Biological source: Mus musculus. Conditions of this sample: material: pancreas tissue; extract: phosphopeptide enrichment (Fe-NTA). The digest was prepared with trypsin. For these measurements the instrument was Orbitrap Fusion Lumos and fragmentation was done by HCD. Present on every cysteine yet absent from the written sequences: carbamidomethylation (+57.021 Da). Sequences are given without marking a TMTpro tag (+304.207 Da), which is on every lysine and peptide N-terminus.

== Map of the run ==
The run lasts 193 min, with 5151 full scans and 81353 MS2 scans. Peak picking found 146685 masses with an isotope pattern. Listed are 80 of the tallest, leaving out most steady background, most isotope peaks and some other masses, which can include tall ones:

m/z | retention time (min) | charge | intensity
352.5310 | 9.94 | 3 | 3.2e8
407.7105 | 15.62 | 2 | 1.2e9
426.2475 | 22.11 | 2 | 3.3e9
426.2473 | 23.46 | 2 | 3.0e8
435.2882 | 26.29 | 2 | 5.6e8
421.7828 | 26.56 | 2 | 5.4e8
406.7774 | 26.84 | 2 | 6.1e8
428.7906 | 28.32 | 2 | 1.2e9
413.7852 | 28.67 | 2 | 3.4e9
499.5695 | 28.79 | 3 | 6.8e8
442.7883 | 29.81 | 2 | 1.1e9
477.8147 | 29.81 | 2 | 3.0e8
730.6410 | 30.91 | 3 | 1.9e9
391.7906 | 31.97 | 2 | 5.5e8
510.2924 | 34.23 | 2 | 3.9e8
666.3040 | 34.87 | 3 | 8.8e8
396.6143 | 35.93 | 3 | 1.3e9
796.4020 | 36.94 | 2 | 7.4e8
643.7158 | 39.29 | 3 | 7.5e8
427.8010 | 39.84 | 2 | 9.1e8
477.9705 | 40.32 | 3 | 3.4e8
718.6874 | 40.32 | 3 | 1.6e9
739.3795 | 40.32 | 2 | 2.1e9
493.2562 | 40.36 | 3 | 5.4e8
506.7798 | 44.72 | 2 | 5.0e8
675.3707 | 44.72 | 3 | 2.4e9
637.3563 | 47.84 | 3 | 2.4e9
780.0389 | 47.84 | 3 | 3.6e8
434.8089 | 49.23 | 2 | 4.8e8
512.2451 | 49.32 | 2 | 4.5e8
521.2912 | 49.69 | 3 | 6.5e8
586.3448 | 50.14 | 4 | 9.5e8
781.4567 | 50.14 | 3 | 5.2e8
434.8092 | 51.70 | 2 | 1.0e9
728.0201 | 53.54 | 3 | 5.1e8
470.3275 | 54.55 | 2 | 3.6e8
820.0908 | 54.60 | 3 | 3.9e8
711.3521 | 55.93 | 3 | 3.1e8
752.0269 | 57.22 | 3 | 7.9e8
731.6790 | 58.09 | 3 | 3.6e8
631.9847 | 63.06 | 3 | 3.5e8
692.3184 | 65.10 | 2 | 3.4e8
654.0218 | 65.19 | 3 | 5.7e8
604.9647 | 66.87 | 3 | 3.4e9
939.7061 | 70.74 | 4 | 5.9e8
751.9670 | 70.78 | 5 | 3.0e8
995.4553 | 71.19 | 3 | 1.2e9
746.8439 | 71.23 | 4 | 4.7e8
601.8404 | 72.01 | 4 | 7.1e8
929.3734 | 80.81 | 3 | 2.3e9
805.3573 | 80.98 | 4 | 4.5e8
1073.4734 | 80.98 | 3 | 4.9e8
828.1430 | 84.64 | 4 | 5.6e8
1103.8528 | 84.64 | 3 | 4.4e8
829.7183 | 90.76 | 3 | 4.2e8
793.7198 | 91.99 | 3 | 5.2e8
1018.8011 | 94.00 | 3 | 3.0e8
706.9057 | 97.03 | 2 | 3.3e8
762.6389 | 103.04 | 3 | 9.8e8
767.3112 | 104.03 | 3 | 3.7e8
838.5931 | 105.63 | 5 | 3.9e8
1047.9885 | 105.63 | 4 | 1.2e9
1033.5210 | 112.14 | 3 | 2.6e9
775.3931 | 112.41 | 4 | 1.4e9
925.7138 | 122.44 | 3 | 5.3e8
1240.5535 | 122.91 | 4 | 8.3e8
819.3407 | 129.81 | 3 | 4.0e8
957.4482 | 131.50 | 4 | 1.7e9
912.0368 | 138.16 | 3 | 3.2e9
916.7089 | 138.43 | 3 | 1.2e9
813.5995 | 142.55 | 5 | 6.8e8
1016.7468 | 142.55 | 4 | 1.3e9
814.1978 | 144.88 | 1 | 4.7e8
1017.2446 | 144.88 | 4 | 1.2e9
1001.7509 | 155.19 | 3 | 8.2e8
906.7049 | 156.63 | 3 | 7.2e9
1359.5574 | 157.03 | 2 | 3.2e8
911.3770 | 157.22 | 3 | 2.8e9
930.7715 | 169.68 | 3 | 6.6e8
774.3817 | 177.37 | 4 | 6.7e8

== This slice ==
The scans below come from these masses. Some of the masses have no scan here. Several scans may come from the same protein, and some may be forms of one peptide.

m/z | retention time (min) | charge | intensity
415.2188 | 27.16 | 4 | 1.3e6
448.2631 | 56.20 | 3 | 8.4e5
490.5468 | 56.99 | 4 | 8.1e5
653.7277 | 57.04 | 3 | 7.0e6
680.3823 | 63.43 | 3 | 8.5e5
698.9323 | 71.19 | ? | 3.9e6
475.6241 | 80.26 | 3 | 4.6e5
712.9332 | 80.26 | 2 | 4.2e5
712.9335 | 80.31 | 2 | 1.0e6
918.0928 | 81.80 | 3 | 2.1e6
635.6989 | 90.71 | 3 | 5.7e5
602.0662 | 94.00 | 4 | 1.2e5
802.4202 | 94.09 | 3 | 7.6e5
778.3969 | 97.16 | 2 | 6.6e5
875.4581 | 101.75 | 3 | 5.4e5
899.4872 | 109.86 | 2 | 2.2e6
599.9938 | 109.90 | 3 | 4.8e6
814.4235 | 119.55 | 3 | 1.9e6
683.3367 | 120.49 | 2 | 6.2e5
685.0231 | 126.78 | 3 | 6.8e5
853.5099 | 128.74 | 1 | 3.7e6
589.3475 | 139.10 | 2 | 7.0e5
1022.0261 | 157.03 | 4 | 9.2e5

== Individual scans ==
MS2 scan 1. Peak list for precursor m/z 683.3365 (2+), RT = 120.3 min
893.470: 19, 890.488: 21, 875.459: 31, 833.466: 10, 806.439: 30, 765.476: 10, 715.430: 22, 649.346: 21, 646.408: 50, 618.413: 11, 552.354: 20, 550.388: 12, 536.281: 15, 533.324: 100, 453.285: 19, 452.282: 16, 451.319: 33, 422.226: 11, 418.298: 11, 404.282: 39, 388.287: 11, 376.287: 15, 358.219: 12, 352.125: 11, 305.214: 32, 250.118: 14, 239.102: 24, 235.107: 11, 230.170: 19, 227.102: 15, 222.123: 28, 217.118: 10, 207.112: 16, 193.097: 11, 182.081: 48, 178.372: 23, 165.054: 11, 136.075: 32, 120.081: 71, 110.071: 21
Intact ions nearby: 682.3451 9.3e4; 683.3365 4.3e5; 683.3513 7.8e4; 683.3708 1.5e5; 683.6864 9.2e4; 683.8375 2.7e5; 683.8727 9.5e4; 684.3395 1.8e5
Assigned peaks: 120.081 -> imm(F); 136.075 -> imm(Y); 182.081 -> y1; 207.112 -> internal SF-CO; 235.107 -> internal SF; 239.102 -> y2; 305.214 -> intact tag; 376.287 -> a1; 404.282 -> b1; 533.324 -> b2; 618.413 -> a3; 646.408 -> b3; 806.439 -> b4; 875.459 -> b5-H2O; 893.470 -> b5
Interpretation: VELCSFSGY
Estimated probability: 99%
Could also be: none
Source protein: Large ribosomal subunit protein eL24 (Rpl24, Q8BP67)

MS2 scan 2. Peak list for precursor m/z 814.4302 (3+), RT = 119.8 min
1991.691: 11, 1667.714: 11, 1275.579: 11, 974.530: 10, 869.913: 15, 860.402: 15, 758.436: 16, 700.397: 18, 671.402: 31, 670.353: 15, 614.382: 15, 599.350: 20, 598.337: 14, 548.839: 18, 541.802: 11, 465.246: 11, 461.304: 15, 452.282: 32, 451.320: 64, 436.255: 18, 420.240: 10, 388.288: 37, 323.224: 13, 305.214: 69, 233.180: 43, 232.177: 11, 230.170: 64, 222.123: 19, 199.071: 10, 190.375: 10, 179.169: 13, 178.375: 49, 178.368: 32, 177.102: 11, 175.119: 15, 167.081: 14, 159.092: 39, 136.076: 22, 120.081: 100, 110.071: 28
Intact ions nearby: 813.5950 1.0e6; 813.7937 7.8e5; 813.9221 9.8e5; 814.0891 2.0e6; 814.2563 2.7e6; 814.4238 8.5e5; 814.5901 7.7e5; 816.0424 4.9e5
Assigned peaks: 120.081 -> imm(F); 136.076 -> imm(Y); 305.214 -> intact tag; 436.255 -> b1; 451.320 -> y1; 548.839 -> b4 2+; 614.382 -> y2; 671.402 -> y3; 758.436 -> y4; 974.530 -> y6-H3PO4
Interpretation: MKVELCS[Phospho]FSGYK
Estimated probability: 95%
Could also be: none
Source protein: Large ribosomal subunit protein eL24 (Rpl24, Q8BP67)

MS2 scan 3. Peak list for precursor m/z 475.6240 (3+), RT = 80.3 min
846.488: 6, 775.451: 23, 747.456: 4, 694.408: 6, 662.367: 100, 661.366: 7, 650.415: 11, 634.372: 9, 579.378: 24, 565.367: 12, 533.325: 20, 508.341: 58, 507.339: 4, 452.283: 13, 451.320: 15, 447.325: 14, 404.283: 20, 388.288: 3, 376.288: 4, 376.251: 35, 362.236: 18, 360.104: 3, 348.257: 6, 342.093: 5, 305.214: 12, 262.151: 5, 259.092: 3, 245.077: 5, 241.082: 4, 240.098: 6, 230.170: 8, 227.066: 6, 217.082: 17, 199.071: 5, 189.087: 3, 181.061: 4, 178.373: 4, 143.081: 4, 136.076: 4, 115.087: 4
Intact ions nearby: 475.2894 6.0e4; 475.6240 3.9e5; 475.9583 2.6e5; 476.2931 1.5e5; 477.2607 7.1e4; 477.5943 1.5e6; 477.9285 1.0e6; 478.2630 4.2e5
Assigned peaks: 115.087 -> internal AA-CO; 143.081 -> internal AA; 241.082 -> internal EE-H2O; 259.092 -> internal EE; 305.214 -> intact tag; 376.288 -> a1; 404.283 -> b1; 451.320 -> y1; 508.341 -> y2; 533.325 -> b2; 579.378 -> y3; 634.372 -> a3; 650.415 -> y4; 662.367 -> b3; 747.456 -> a4; 775.451 -> b4; 846.488 -> b5
Interpretation: VEEIAAGK
Estimated probability: 99%
Could also be: none
Source protein: Large ribosomal subunit protein eL20 (Rpl18a, P62717)

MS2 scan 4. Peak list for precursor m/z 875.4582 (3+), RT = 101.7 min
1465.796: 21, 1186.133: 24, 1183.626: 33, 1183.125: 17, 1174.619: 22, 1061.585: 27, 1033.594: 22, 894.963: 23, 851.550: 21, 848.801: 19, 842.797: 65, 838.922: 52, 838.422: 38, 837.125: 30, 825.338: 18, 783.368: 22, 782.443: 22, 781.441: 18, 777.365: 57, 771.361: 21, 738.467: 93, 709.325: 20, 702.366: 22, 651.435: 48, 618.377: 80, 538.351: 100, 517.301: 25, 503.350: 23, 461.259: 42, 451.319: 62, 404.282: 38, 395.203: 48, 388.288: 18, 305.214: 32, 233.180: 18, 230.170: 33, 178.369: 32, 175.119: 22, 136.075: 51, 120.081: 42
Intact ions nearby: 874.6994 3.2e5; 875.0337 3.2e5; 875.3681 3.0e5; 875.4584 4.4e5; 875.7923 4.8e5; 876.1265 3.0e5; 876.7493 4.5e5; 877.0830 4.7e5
Assigned peaks: 305.214 -> intact tag; 451.319 -> y1; 538.351 -> y2; 651.435 -> y3; 702.366 -> b10-H3PO4 2+; 738.467 -> y4; 838.422 -> b13-H3PO4 2+; 838.922 -> b13-H3PO4 2+ isotope; 842.797 -> precursor-H3PO4 3+; 851.550 -> y5; 894.963 -> b14-H3PO4 2+; 1061.585 -> b7-H3PO4; 1465.796 -> y11
Interpretation: TS[Phospho]SRETIPMNASNLSLSK
Estimated probability: 25%
Could also be: TSSRET[Phospho]IPMNASNLSLSK - 25%; TSS[Phospho]RETIPMNASNLSLSK - 20%; T[Phospho]SSRETIPMNASNLSLSK - 15%
These differ only in where the modification sits.
Source protein: Tumor necrosis factor receptor superfamily member 6 (Fas, P25446)

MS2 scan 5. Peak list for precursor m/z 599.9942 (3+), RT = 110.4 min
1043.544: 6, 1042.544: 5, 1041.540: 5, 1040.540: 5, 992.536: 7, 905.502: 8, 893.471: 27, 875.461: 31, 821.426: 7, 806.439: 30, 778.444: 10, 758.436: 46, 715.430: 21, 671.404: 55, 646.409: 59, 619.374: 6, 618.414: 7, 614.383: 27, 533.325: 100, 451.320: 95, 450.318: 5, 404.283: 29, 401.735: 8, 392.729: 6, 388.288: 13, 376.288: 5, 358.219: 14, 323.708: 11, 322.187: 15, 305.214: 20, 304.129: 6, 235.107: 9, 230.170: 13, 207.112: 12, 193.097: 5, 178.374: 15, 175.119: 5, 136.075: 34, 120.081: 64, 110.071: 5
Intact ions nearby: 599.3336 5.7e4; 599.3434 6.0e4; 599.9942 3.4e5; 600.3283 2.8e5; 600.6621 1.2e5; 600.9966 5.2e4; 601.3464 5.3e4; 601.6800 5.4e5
Compared with scan 1, this peptide measures about 432.30 Da heavier. Shared peaks include that scan's b1, b2, b3, b4 and b5. Moved by the same mass: scan 1's y1 to 614.383 (y2 here), y2 to 671.404 (y3 here).
Assigned peaks: 120.081 -> imm(F); 136.075 -> imm(Y); 207.112 -> internal SF-CO; 235.107 -> internal SF; 305.214 -> intact tag; 376.288 -> a1; 404.283 -> b1; 451.320 -> y1; 533.325 -> b2; 614.383 -> y2; 618.414 -> a3; 646.409 -> b3; 671.404 -> y3; 758.436 -> y4; 778.444 -> a4; 806.439 -> b4; 875.461 -> b5-H2O; 893.471 -> b5; 905.502 -> y5; 992.536 -> y6; 1040.540 -> b6; 1041.540 -> b6 isotope; 1042.544 -> b6 2nd isotope; 1043.544 -> b6 3rd isotope
Interpretation: VELCSFSGYK
Estimated probability: 99%
Could also be: none
Source protein: Large ribosomal subunit protein eL24 (Rpl24, Q8BP67)

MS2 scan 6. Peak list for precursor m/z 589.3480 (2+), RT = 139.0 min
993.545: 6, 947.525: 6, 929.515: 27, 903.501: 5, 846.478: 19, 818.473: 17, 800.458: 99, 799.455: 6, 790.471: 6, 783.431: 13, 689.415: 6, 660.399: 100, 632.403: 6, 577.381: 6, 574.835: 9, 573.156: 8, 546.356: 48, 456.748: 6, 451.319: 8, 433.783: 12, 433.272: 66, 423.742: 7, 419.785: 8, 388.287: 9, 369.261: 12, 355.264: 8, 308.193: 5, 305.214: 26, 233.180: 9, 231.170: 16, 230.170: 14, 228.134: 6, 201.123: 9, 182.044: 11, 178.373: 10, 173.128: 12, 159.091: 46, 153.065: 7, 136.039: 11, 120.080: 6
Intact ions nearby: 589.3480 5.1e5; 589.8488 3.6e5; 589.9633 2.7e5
Assigned peaks: 159.091 -> imm(W); 173.128 -> internal TV-CO; 201.123 -> internal TV; 228.134 -> internal IN; 231.170 -> y2; 305.214 -> intact tag; 433.272 -> b1; 546.356 -> b2; 632.403 -> a3; 660.399 -> b3; 846.478 -> b4; 929.515 -> b5-H2O; 947.525 -> b5
Interpretation: QINWTVL
Estimated probability: 95%
Could also be: none
Source protein: Large ribosomal subunit protein eL24 (Rpl24, Q8BP67)

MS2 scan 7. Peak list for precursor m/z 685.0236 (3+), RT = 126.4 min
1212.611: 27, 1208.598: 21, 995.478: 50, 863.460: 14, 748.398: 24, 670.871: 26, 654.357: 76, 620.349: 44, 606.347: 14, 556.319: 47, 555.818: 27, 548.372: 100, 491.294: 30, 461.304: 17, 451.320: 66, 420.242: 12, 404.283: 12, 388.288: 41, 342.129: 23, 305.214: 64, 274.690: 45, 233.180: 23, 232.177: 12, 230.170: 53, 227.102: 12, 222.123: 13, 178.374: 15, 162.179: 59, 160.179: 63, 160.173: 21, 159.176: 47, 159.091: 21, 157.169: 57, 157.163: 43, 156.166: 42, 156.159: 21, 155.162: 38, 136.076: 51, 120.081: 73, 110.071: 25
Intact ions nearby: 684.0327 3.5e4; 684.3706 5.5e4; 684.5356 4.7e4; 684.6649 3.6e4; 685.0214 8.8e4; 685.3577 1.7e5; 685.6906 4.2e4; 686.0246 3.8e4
Assigned peaks: 120.081 -> imm(F); 136.076 -> imm(Y); 159.091 -> imm(W); 274.690 -> y2 2+; 305.214 -> intact tag; 342.129 -> internal PED; 451.320 -> y1; 491.294 -> b1; 548.372 -> y2; 654.357 -> b2; 995.478 -> b5
Interpretation: WYPEDYEFAPK
Estimated probability: 99%
Could also be: none
Source protein: Oligoribonuclease, mitochondrial (Rexo2, Q9D8S4)

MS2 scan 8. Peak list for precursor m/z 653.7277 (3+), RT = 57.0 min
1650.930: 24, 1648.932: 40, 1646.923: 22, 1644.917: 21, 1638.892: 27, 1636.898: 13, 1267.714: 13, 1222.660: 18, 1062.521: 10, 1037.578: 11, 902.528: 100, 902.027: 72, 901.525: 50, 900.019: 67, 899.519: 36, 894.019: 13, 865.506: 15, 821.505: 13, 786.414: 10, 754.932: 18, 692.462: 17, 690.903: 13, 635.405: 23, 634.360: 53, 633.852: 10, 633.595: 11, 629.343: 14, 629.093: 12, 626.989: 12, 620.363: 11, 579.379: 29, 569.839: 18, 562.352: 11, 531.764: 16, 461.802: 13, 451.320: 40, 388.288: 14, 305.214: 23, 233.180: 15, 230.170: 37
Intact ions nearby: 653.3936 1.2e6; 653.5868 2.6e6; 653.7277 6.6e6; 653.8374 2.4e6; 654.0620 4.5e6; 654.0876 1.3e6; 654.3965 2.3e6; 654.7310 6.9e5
Assigned peaks: 305.214 -> intact tag; 451.320 -> y1; 461.802 -> b3 2+; 562.352 -> y2-NH3; 569.839 -> b5 2+; 579.379 -> y2; 634.360 -> b6 2+; 690.903 -> b7 2+; 692.462 -> y3; 754.932 -> b8 2+; 821.505 -> y4; 1037.578 -> y6; 1222.660 -> y8; 1267.714 -> b6
Interpretation: KGQSEEIQK
Estimated probability: 99%
Could also be: none
Source protein: Large ribosomal subunit protein eL24 (Rpl24, Q8BP67)

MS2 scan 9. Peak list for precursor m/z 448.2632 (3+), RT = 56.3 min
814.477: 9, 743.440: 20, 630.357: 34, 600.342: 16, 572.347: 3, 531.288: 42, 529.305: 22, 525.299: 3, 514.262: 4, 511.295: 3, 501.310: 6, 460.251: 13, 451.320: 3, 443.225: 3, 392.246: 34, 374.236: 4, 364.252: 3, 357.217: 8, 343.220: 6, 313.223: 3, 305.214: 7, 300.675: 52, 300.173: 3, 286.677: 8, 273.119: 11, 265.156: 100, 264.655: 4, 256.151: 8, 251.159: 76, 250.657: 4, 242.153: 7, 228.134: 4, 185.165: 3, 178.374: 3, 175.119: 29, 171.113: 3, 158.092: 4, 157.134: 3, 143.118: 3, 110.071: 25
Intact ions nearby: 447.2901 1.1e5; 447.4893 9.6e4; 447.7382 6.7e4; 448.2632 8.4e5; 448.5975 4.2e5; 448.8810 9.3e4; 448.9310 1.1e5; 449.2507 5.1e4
Assigned peaks: 110.071 -> imm(H); 143.118 -> internal VA-CO; 158.092 -> y1-NH3; 171.113 -> internal VA; 175.119 -> y1; 228.134 -> internal VAG; 256.151 -> b2-H2O 2+; 265.156 -> b2 2+; 273.119 -> y2-NH3; 300.675 -> b3 2+; 305.214 -> intact tag; 357.217 -> b4 2+; 364.252 -> a1; 392.246 -> b1; 443.225 -> y4-NH3; 460.251 -> y4; 501.310 -> a2; 511.295 -> b2-H2O; 514.262 -> y5-NH3; 529.305 -> b2; 531.288 -> y5; 572.347 -> a3; 600.342 -> b3; 630.357 -> y6; 743.440 -> y7; 814.477 -> y8
Interpretation: SHALVAGIDR
Estimated probability: 99%
Could also be: none
Source protein: Large ribosomal subunit protein eL27 (Rpl27, P61358)

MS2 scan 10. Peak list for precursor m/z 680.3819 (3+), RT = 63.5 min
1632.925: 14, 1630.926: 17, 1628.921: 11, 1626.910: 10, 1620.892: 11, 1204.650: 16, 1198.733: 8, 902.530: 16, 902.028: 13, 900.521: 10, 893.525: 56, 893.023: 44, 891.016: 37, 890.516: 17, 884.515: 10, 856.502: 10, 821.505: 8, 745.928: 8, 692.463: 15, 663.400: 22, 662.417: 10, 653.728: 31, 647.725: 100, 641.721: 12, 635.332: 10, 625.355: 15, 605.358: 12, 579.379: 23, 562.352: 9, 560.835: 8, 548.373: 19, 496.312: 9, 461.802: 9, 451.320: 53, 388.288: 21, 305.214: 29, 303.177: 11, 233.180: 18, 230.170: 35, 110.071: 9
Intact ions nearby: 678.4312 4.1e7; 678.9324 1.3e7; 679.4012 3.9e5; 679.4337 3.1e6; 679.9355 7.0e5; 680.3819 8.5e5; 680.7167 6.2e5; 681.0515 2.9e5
Against scan 8, this peptide measures about 79.96 Da heavier. Shared peaks include that scan's b3 2+, y1, y2, y3 and y4.
Assigned peaks: 305.214 -> intact tag; 451.320 -> y1; 461.802 -> b3 2+; 496.312 -> b4-H3PO4 2+; 560.835 -> b5-H3PO4 2+; 562.352 -> y2-NH3; 579.379 -> y2; 625.355 -> b6-H3PO4 2+; 647.725 -> precursor-H3PO4 3+; 692.463 -> y3; 745.928 -> b8-H3PO4 2+; 821.505 -> y4; 1204.650 -> y8-H3PO4
Interpretation: KGQS[Phospho]EEIQK
Estimated probability: 99%
Could also be: none
Source protein: Large ribosomal subunit protein eL24 (Rpl24, Q8BP67)

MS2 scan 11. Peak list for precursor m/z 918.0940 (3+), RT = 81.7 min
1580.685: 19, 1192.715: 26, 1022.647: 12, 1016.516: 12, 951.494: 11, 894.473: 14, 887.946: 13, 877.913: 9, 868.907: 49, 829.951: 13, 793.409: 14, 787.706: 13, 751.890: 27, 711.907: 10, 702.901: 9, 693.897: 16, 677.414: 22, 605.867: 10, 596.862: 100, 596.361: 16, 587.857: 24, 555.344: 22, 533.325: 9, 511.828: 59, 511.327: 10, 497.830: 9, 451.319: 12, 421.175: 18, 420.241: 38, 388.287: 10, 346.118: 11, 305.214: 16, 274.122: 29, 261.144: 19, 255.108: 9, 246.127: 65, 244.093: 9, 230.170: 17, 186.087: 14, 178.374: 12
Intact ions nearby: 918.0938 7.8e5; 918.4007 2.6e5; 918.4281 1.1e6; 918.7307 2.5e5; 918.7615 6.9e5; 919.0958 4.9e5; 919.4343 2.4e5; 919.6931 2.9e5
Assigned peaks: 186.087 -> internal GQ; 244.093 -> internal NE; 246.127 -> internal CL-CO; 261.144 -> y2; 274.122 -> internal CL; 305.214 -> intact tag; 346.118 -> internal GQC; 420.241 -> b1; 421.175 -> y3; 511.828 -> b4 2+; 533.325 -> b2; 555.344 -> b5 2+; 596.862 -> b6-H3PO4 2+; 702.901 -> b8-H3PO4 2+; 751.890 -> b8 2+; 793.409 -> b9-H2O 2+; 887.946 -> b11 2+; 1022.647 -> b4; 1192.715 -> b6-H3PO4
Interpretation: DLGKST[Phospho]PDTGNENEGQCLE
Estimated probability: 95%
Could also be: none
Source protein: Tumor necrosis factor receptor superfamily member 6 (Fas, P25446)

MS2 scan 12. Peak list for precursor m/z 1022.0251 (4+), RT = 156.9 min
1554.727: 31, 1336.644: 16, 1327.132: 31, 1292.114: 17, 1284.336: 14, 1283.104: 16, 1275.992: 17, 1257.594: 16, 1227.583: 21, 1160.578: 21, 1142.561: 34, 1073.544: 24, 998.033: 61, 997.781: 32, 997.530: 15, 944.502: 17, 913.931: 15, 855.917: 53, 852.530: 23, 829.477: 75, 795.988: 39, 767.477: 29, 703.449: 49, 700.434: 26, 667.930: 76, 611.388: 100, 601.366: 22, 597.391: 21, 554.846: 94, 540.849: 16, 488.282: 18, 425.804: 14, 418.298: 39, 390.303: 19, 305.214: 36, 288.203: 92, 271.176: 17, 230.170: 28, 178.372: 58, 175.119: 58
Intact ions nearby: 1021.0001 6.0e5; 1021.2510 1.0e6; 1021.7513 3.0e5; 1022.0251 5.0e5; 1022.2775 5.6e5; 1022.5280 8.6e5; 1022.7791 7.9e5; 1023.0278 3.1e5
Assigned peaks: 175.119 -> y1; 271.176 -> y2-NH3; 288.203 -> y2; 305.214 -> intact tag; 390.303 -> a1; 418.298 -> b1; 425.804 -> b2 2+; 488.282 -> y4; 554.846 -> b4 2+; 601.366 -> y5; 611.388 -> b5 2+; 667.930 -> b6 2+; 700.434 -> y6; 703.449 -> b7 2+; 767.477 -> b8 2+; 795.988 -> b9 2+; 829.477 -> y7; 852.530 -> b10 2+; 855.917 -> y15-H3PO4 2+; 944.502 -> y8; 997.530 -> precursor-H3PO4 4+; 997.781 -> precursor-H3PO4 4+ isotope; 998.033 -> precursor-H3PO4 4+ 2nd isotope; 1073.544 -> y9; 1142.561 -> y10-H3PO4; 1227.583 -> y22-H3PO4 2+; 1257.594 -> y11-H3PO4; 1327.132 -> y24-H3PO4 2+; 1554.727 -> y14-H3PO4
Interpretation: IKEELIAQGLLESEDRPAEDS[Phospho]EDEVLAELR
Estimated probability: 99%
Could also be: none
Source protein: Transcriptional adapter 3 (Tada3, Q8R0L9)

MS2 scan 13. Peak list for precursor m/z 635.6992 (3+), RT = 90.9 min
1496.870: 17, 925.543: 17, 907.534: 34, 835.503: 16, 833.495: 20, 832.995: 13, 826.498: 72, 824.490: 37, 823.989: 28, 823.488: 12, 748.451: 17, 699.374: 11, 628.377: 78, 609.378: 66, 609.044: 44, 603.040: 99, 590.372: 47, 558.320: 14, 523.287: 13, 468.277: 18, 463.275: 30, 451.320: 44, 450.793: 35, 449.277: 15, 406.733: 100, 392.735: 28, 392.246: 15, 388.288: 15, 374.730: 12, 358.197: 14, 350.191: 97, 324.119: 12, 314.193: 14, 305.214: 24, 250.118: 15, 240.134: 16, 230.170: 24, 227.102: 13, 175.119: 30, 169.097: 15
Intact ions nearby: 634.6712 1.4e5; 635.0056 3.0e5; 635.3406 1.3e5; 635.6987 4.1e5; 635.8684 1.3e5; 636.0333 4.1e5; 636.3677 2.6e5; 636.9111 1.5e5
Assigned peaks: 175.119 -> y1; 305.214 -> intact tag; 450.793 -> b2 2+; 468.277 -> b1; 590.372 -> b5-H3PO4 2+; 603.040 -> precursor-H3PO4 3+; 628.377 -> y6; 907.534 -> y9-H3PO4
Interpretation: YKPLS[Phospho]PSAVVR
Estimated probability: 90%
Could also be: none
Source protein: LRAT domain containing 1 (Lratd2, D3YXJ5)

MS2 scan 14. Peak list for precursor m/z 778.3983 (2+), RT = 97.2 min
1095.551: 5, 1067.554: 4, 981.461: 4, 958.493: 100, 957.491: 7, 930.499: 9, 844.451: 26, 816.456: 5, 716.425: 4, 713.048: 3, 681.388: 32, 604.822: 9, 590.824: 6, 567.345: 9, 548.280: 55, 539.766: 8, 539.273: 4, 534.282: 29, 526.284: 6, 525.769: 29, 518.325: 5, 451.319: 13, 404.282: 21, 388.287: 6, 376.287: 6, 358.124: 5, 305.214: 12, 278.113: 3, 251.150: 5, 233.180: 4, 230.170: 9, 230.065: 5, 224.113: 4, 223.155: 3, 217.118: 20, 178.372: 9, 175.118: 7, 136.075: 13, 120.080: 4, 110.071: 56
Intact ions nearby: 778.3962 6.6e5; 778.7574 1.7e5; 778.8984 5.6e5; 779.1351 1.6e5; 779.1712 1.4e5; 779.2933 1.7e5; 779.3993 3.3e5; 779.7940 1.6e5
Assigned peaks: 110.071 -> imm(H); 136.075 -> imm(Y); 217.118 -> y2; 223.155 -> internal HL-CO; 251.150 -> internal HL; 278.113 -> internal YN; 305.214 -> intact tag; 376.287 -> a1; 404.282 -> b1; 539.273 -> b6-H2O 2+; 539.766 -> b6-NH3 2+; 548.280 -> b6 2+; 567.345 -> b2; 604.822 -> b7 2+; 681.388 -> b3; 816.456 -> a4; 844.451 -> b4; 930.499 -> a5; 958.493 -> b5; 1067.554 -> a6; 1095.551 -> b6
Interpretation: VYNYNHLMPT
Estimated probability: 99%
Could also be: none
Source protein: Large ribosomal subunit protein eL27 (Rpl27, P61358)

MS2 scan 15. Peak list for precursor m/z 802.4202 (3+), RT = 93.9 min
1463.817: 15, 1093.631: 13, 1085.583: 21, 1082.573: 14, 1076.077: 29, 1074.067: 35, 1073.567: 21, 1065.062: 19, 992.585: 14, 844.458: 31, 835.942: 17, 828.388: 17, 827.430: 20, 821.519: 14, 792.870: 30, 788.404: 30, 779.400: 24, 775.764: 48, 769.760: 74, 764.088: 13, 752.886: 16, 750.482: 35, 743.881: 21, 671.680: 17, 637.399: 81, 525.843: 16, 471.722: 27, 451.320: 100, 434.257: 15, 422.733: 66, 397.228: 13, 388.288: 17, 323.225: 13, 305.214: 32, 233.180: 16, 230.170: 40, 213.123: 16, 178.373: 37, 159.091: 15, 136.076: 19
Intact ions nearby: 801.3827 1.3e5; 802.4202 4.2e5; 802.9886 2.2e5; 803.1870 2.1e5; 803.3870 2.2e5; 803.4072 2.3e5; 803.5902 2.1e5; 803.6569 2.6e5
Assigned peaks: 159.091 -> imm(W); 305.214 -> intact tag; 422.733 -> b5-H3PO4 2+; 434.257 -> b1; 451.320 -> y1; 471.722 -> b5 2+; 637.399 -> y2; 743.881 -> b12-H3PO4 2+; 750.482 -> y3; 769.760 -> precursor-H3PO4 3+; 779.400 -> b13-H3PO4 2+; 792.870 -> b12 2+; 821.519 -> y4; 828.388 -> b13 2+; 835.942 -> b14-H3PO4 2+; 844.458 -> b5-H3PO4; 992.585 -> y6; 1093.631 -> y7; 1463.817 -> y11
Interpretation: ENARS[Phospho]PSSVTGNALWK
Estimated probability: 99%
Could also be: none
Source protein: Telomeric repeat-binding factor 2-interacting protein 1 (Terf2ip, Q91VL8)

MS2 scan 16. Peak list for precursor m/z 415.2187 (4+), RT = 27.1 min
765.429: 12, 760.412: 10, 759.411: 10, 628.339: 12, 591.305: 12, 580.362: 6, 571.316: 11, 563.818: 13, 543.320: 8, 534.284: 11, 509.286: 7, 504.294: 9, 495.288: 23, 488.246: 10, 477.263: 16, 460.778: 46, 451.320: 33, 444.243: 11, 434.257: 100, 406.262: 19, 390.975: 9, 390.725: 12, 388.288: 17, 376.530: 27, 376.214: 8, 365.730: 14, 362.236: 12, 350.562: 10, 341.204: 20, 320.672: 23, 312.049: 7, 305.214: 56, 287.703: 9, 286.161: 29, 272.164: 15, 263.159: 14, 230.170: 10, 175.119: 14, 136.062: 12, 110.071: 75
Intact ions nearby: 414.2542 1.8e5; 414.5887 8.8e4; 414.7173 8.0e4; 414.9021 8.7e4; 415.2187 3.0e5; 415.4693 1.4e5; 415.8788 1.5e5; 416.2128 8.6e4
Assigned peaks: 110.071 -> imm(H); 286.161 -> b2 2+; 305.214 -> intact tag; 320.672 -> b3-H3PO4 2+; 390.725 -> precursor-H3PO4 4+; 390.975 -> precursor-H3PO4 4+ isotope; 406.262 -> a1; 434.257 -> b1; 451.320 -> y1; 460.778 -> y5 2+; 495.288 -> y6-H3PO4 2+; 543.320 -> a2; 563.818 -> y7-H3PO4 2+; 571.316 -> b2; 580.362 -> y2
Interpretation: EHS[Phospho]PSREK
Estimated probability: 80%
Could also be: other - 20%
Source protein: Pre-mRNA-splicing factor 38B (Prpf38b, Q80SY5), if the peptide is right

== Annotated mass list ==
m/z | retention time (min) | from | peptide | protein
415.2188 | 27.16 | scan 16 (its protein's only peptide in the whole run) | EHS[Phospho]PSREK (uncertain) | Prpf38b, if the peptide is right (rests on one peptide)
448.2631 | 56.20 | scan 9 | SHALVAGIDR | Rpl27
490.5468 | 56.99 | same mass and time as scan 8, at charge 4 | KGQSEEIQK | Rpl24
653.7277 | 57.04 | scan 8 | KGQSEEIQK | Rpl24
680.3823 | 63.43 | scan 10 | KGQS[Phospho]EEIQK | Rpl24
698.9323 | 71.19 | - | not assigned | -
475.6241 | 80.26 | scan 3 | VEEIAAGK | Rpl18a
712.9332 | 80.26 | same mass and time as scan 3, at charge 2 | VEEIAAGK | Rpl18a
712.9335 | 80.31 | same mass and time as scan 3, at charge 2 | VEEIAAGK | Rpl18a
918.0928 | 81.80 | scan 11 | DLGKST[Phospho]PDTGNENEGQCLE | Fas
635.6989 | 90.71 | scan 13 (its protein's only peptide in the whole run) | YKPLS[Phospho]PSAVVR | Lratd2 (rests on one peptide)
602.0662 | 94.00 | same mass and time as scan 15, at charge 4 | ENARS[Phospho]PSSVTGNALWK | Terf2ip
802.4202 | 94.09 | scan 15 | ENARS[Phospho]PSSVTGNALWK | Terf2ip
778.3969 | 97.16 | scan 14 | VYNYNHLMPT | Rpl27
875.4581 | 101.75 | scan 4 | TS[Phospho]SRETIPMNASNLSLSK (site uncertain) | Fas
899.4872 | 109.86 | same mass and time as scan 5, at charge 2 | VELCSFSGYK | Rpl24
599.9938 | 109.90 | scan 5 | VELCSFSGYK | Rpl24
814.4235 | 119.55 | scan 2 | MKVELCS[Phospho]FSGYK | Rpl24
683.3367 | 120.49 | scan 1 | VELCSFSGY | Rpl24
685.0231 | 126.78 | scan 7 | WYPEDYEFAPK | Rexo2
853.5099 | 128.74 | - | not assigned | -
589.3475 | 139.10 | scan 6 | QINWTVL | Rpl24
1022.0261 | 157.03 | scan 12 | IKEELIAQGLLESEDRPAEDS[Phospho]EDEVLAELR | Tada3

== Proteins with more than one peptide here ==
- Scans 1, 2, 5, 6, 8 and 10: 5 peptides of Large ribosomal subunit protein eL24 (Rpl24, Q8BP67). These scans cover residues 1-12, 48-54 and 61-69 of its 157 residues.
- Scans 4 and 11: 2 peptides of Tumor necrosis factor receptor superfamily member 6 (Fas, P25446). These scans cover residues 206-223 and 309-327 of its 327 residues.
- Scans 9 and 14: 2 peptides of Large ribosomal subunit protein eL27 (Rpl27, P61358). These scans cover residues 39-48 and 74-83 of its 136 residues.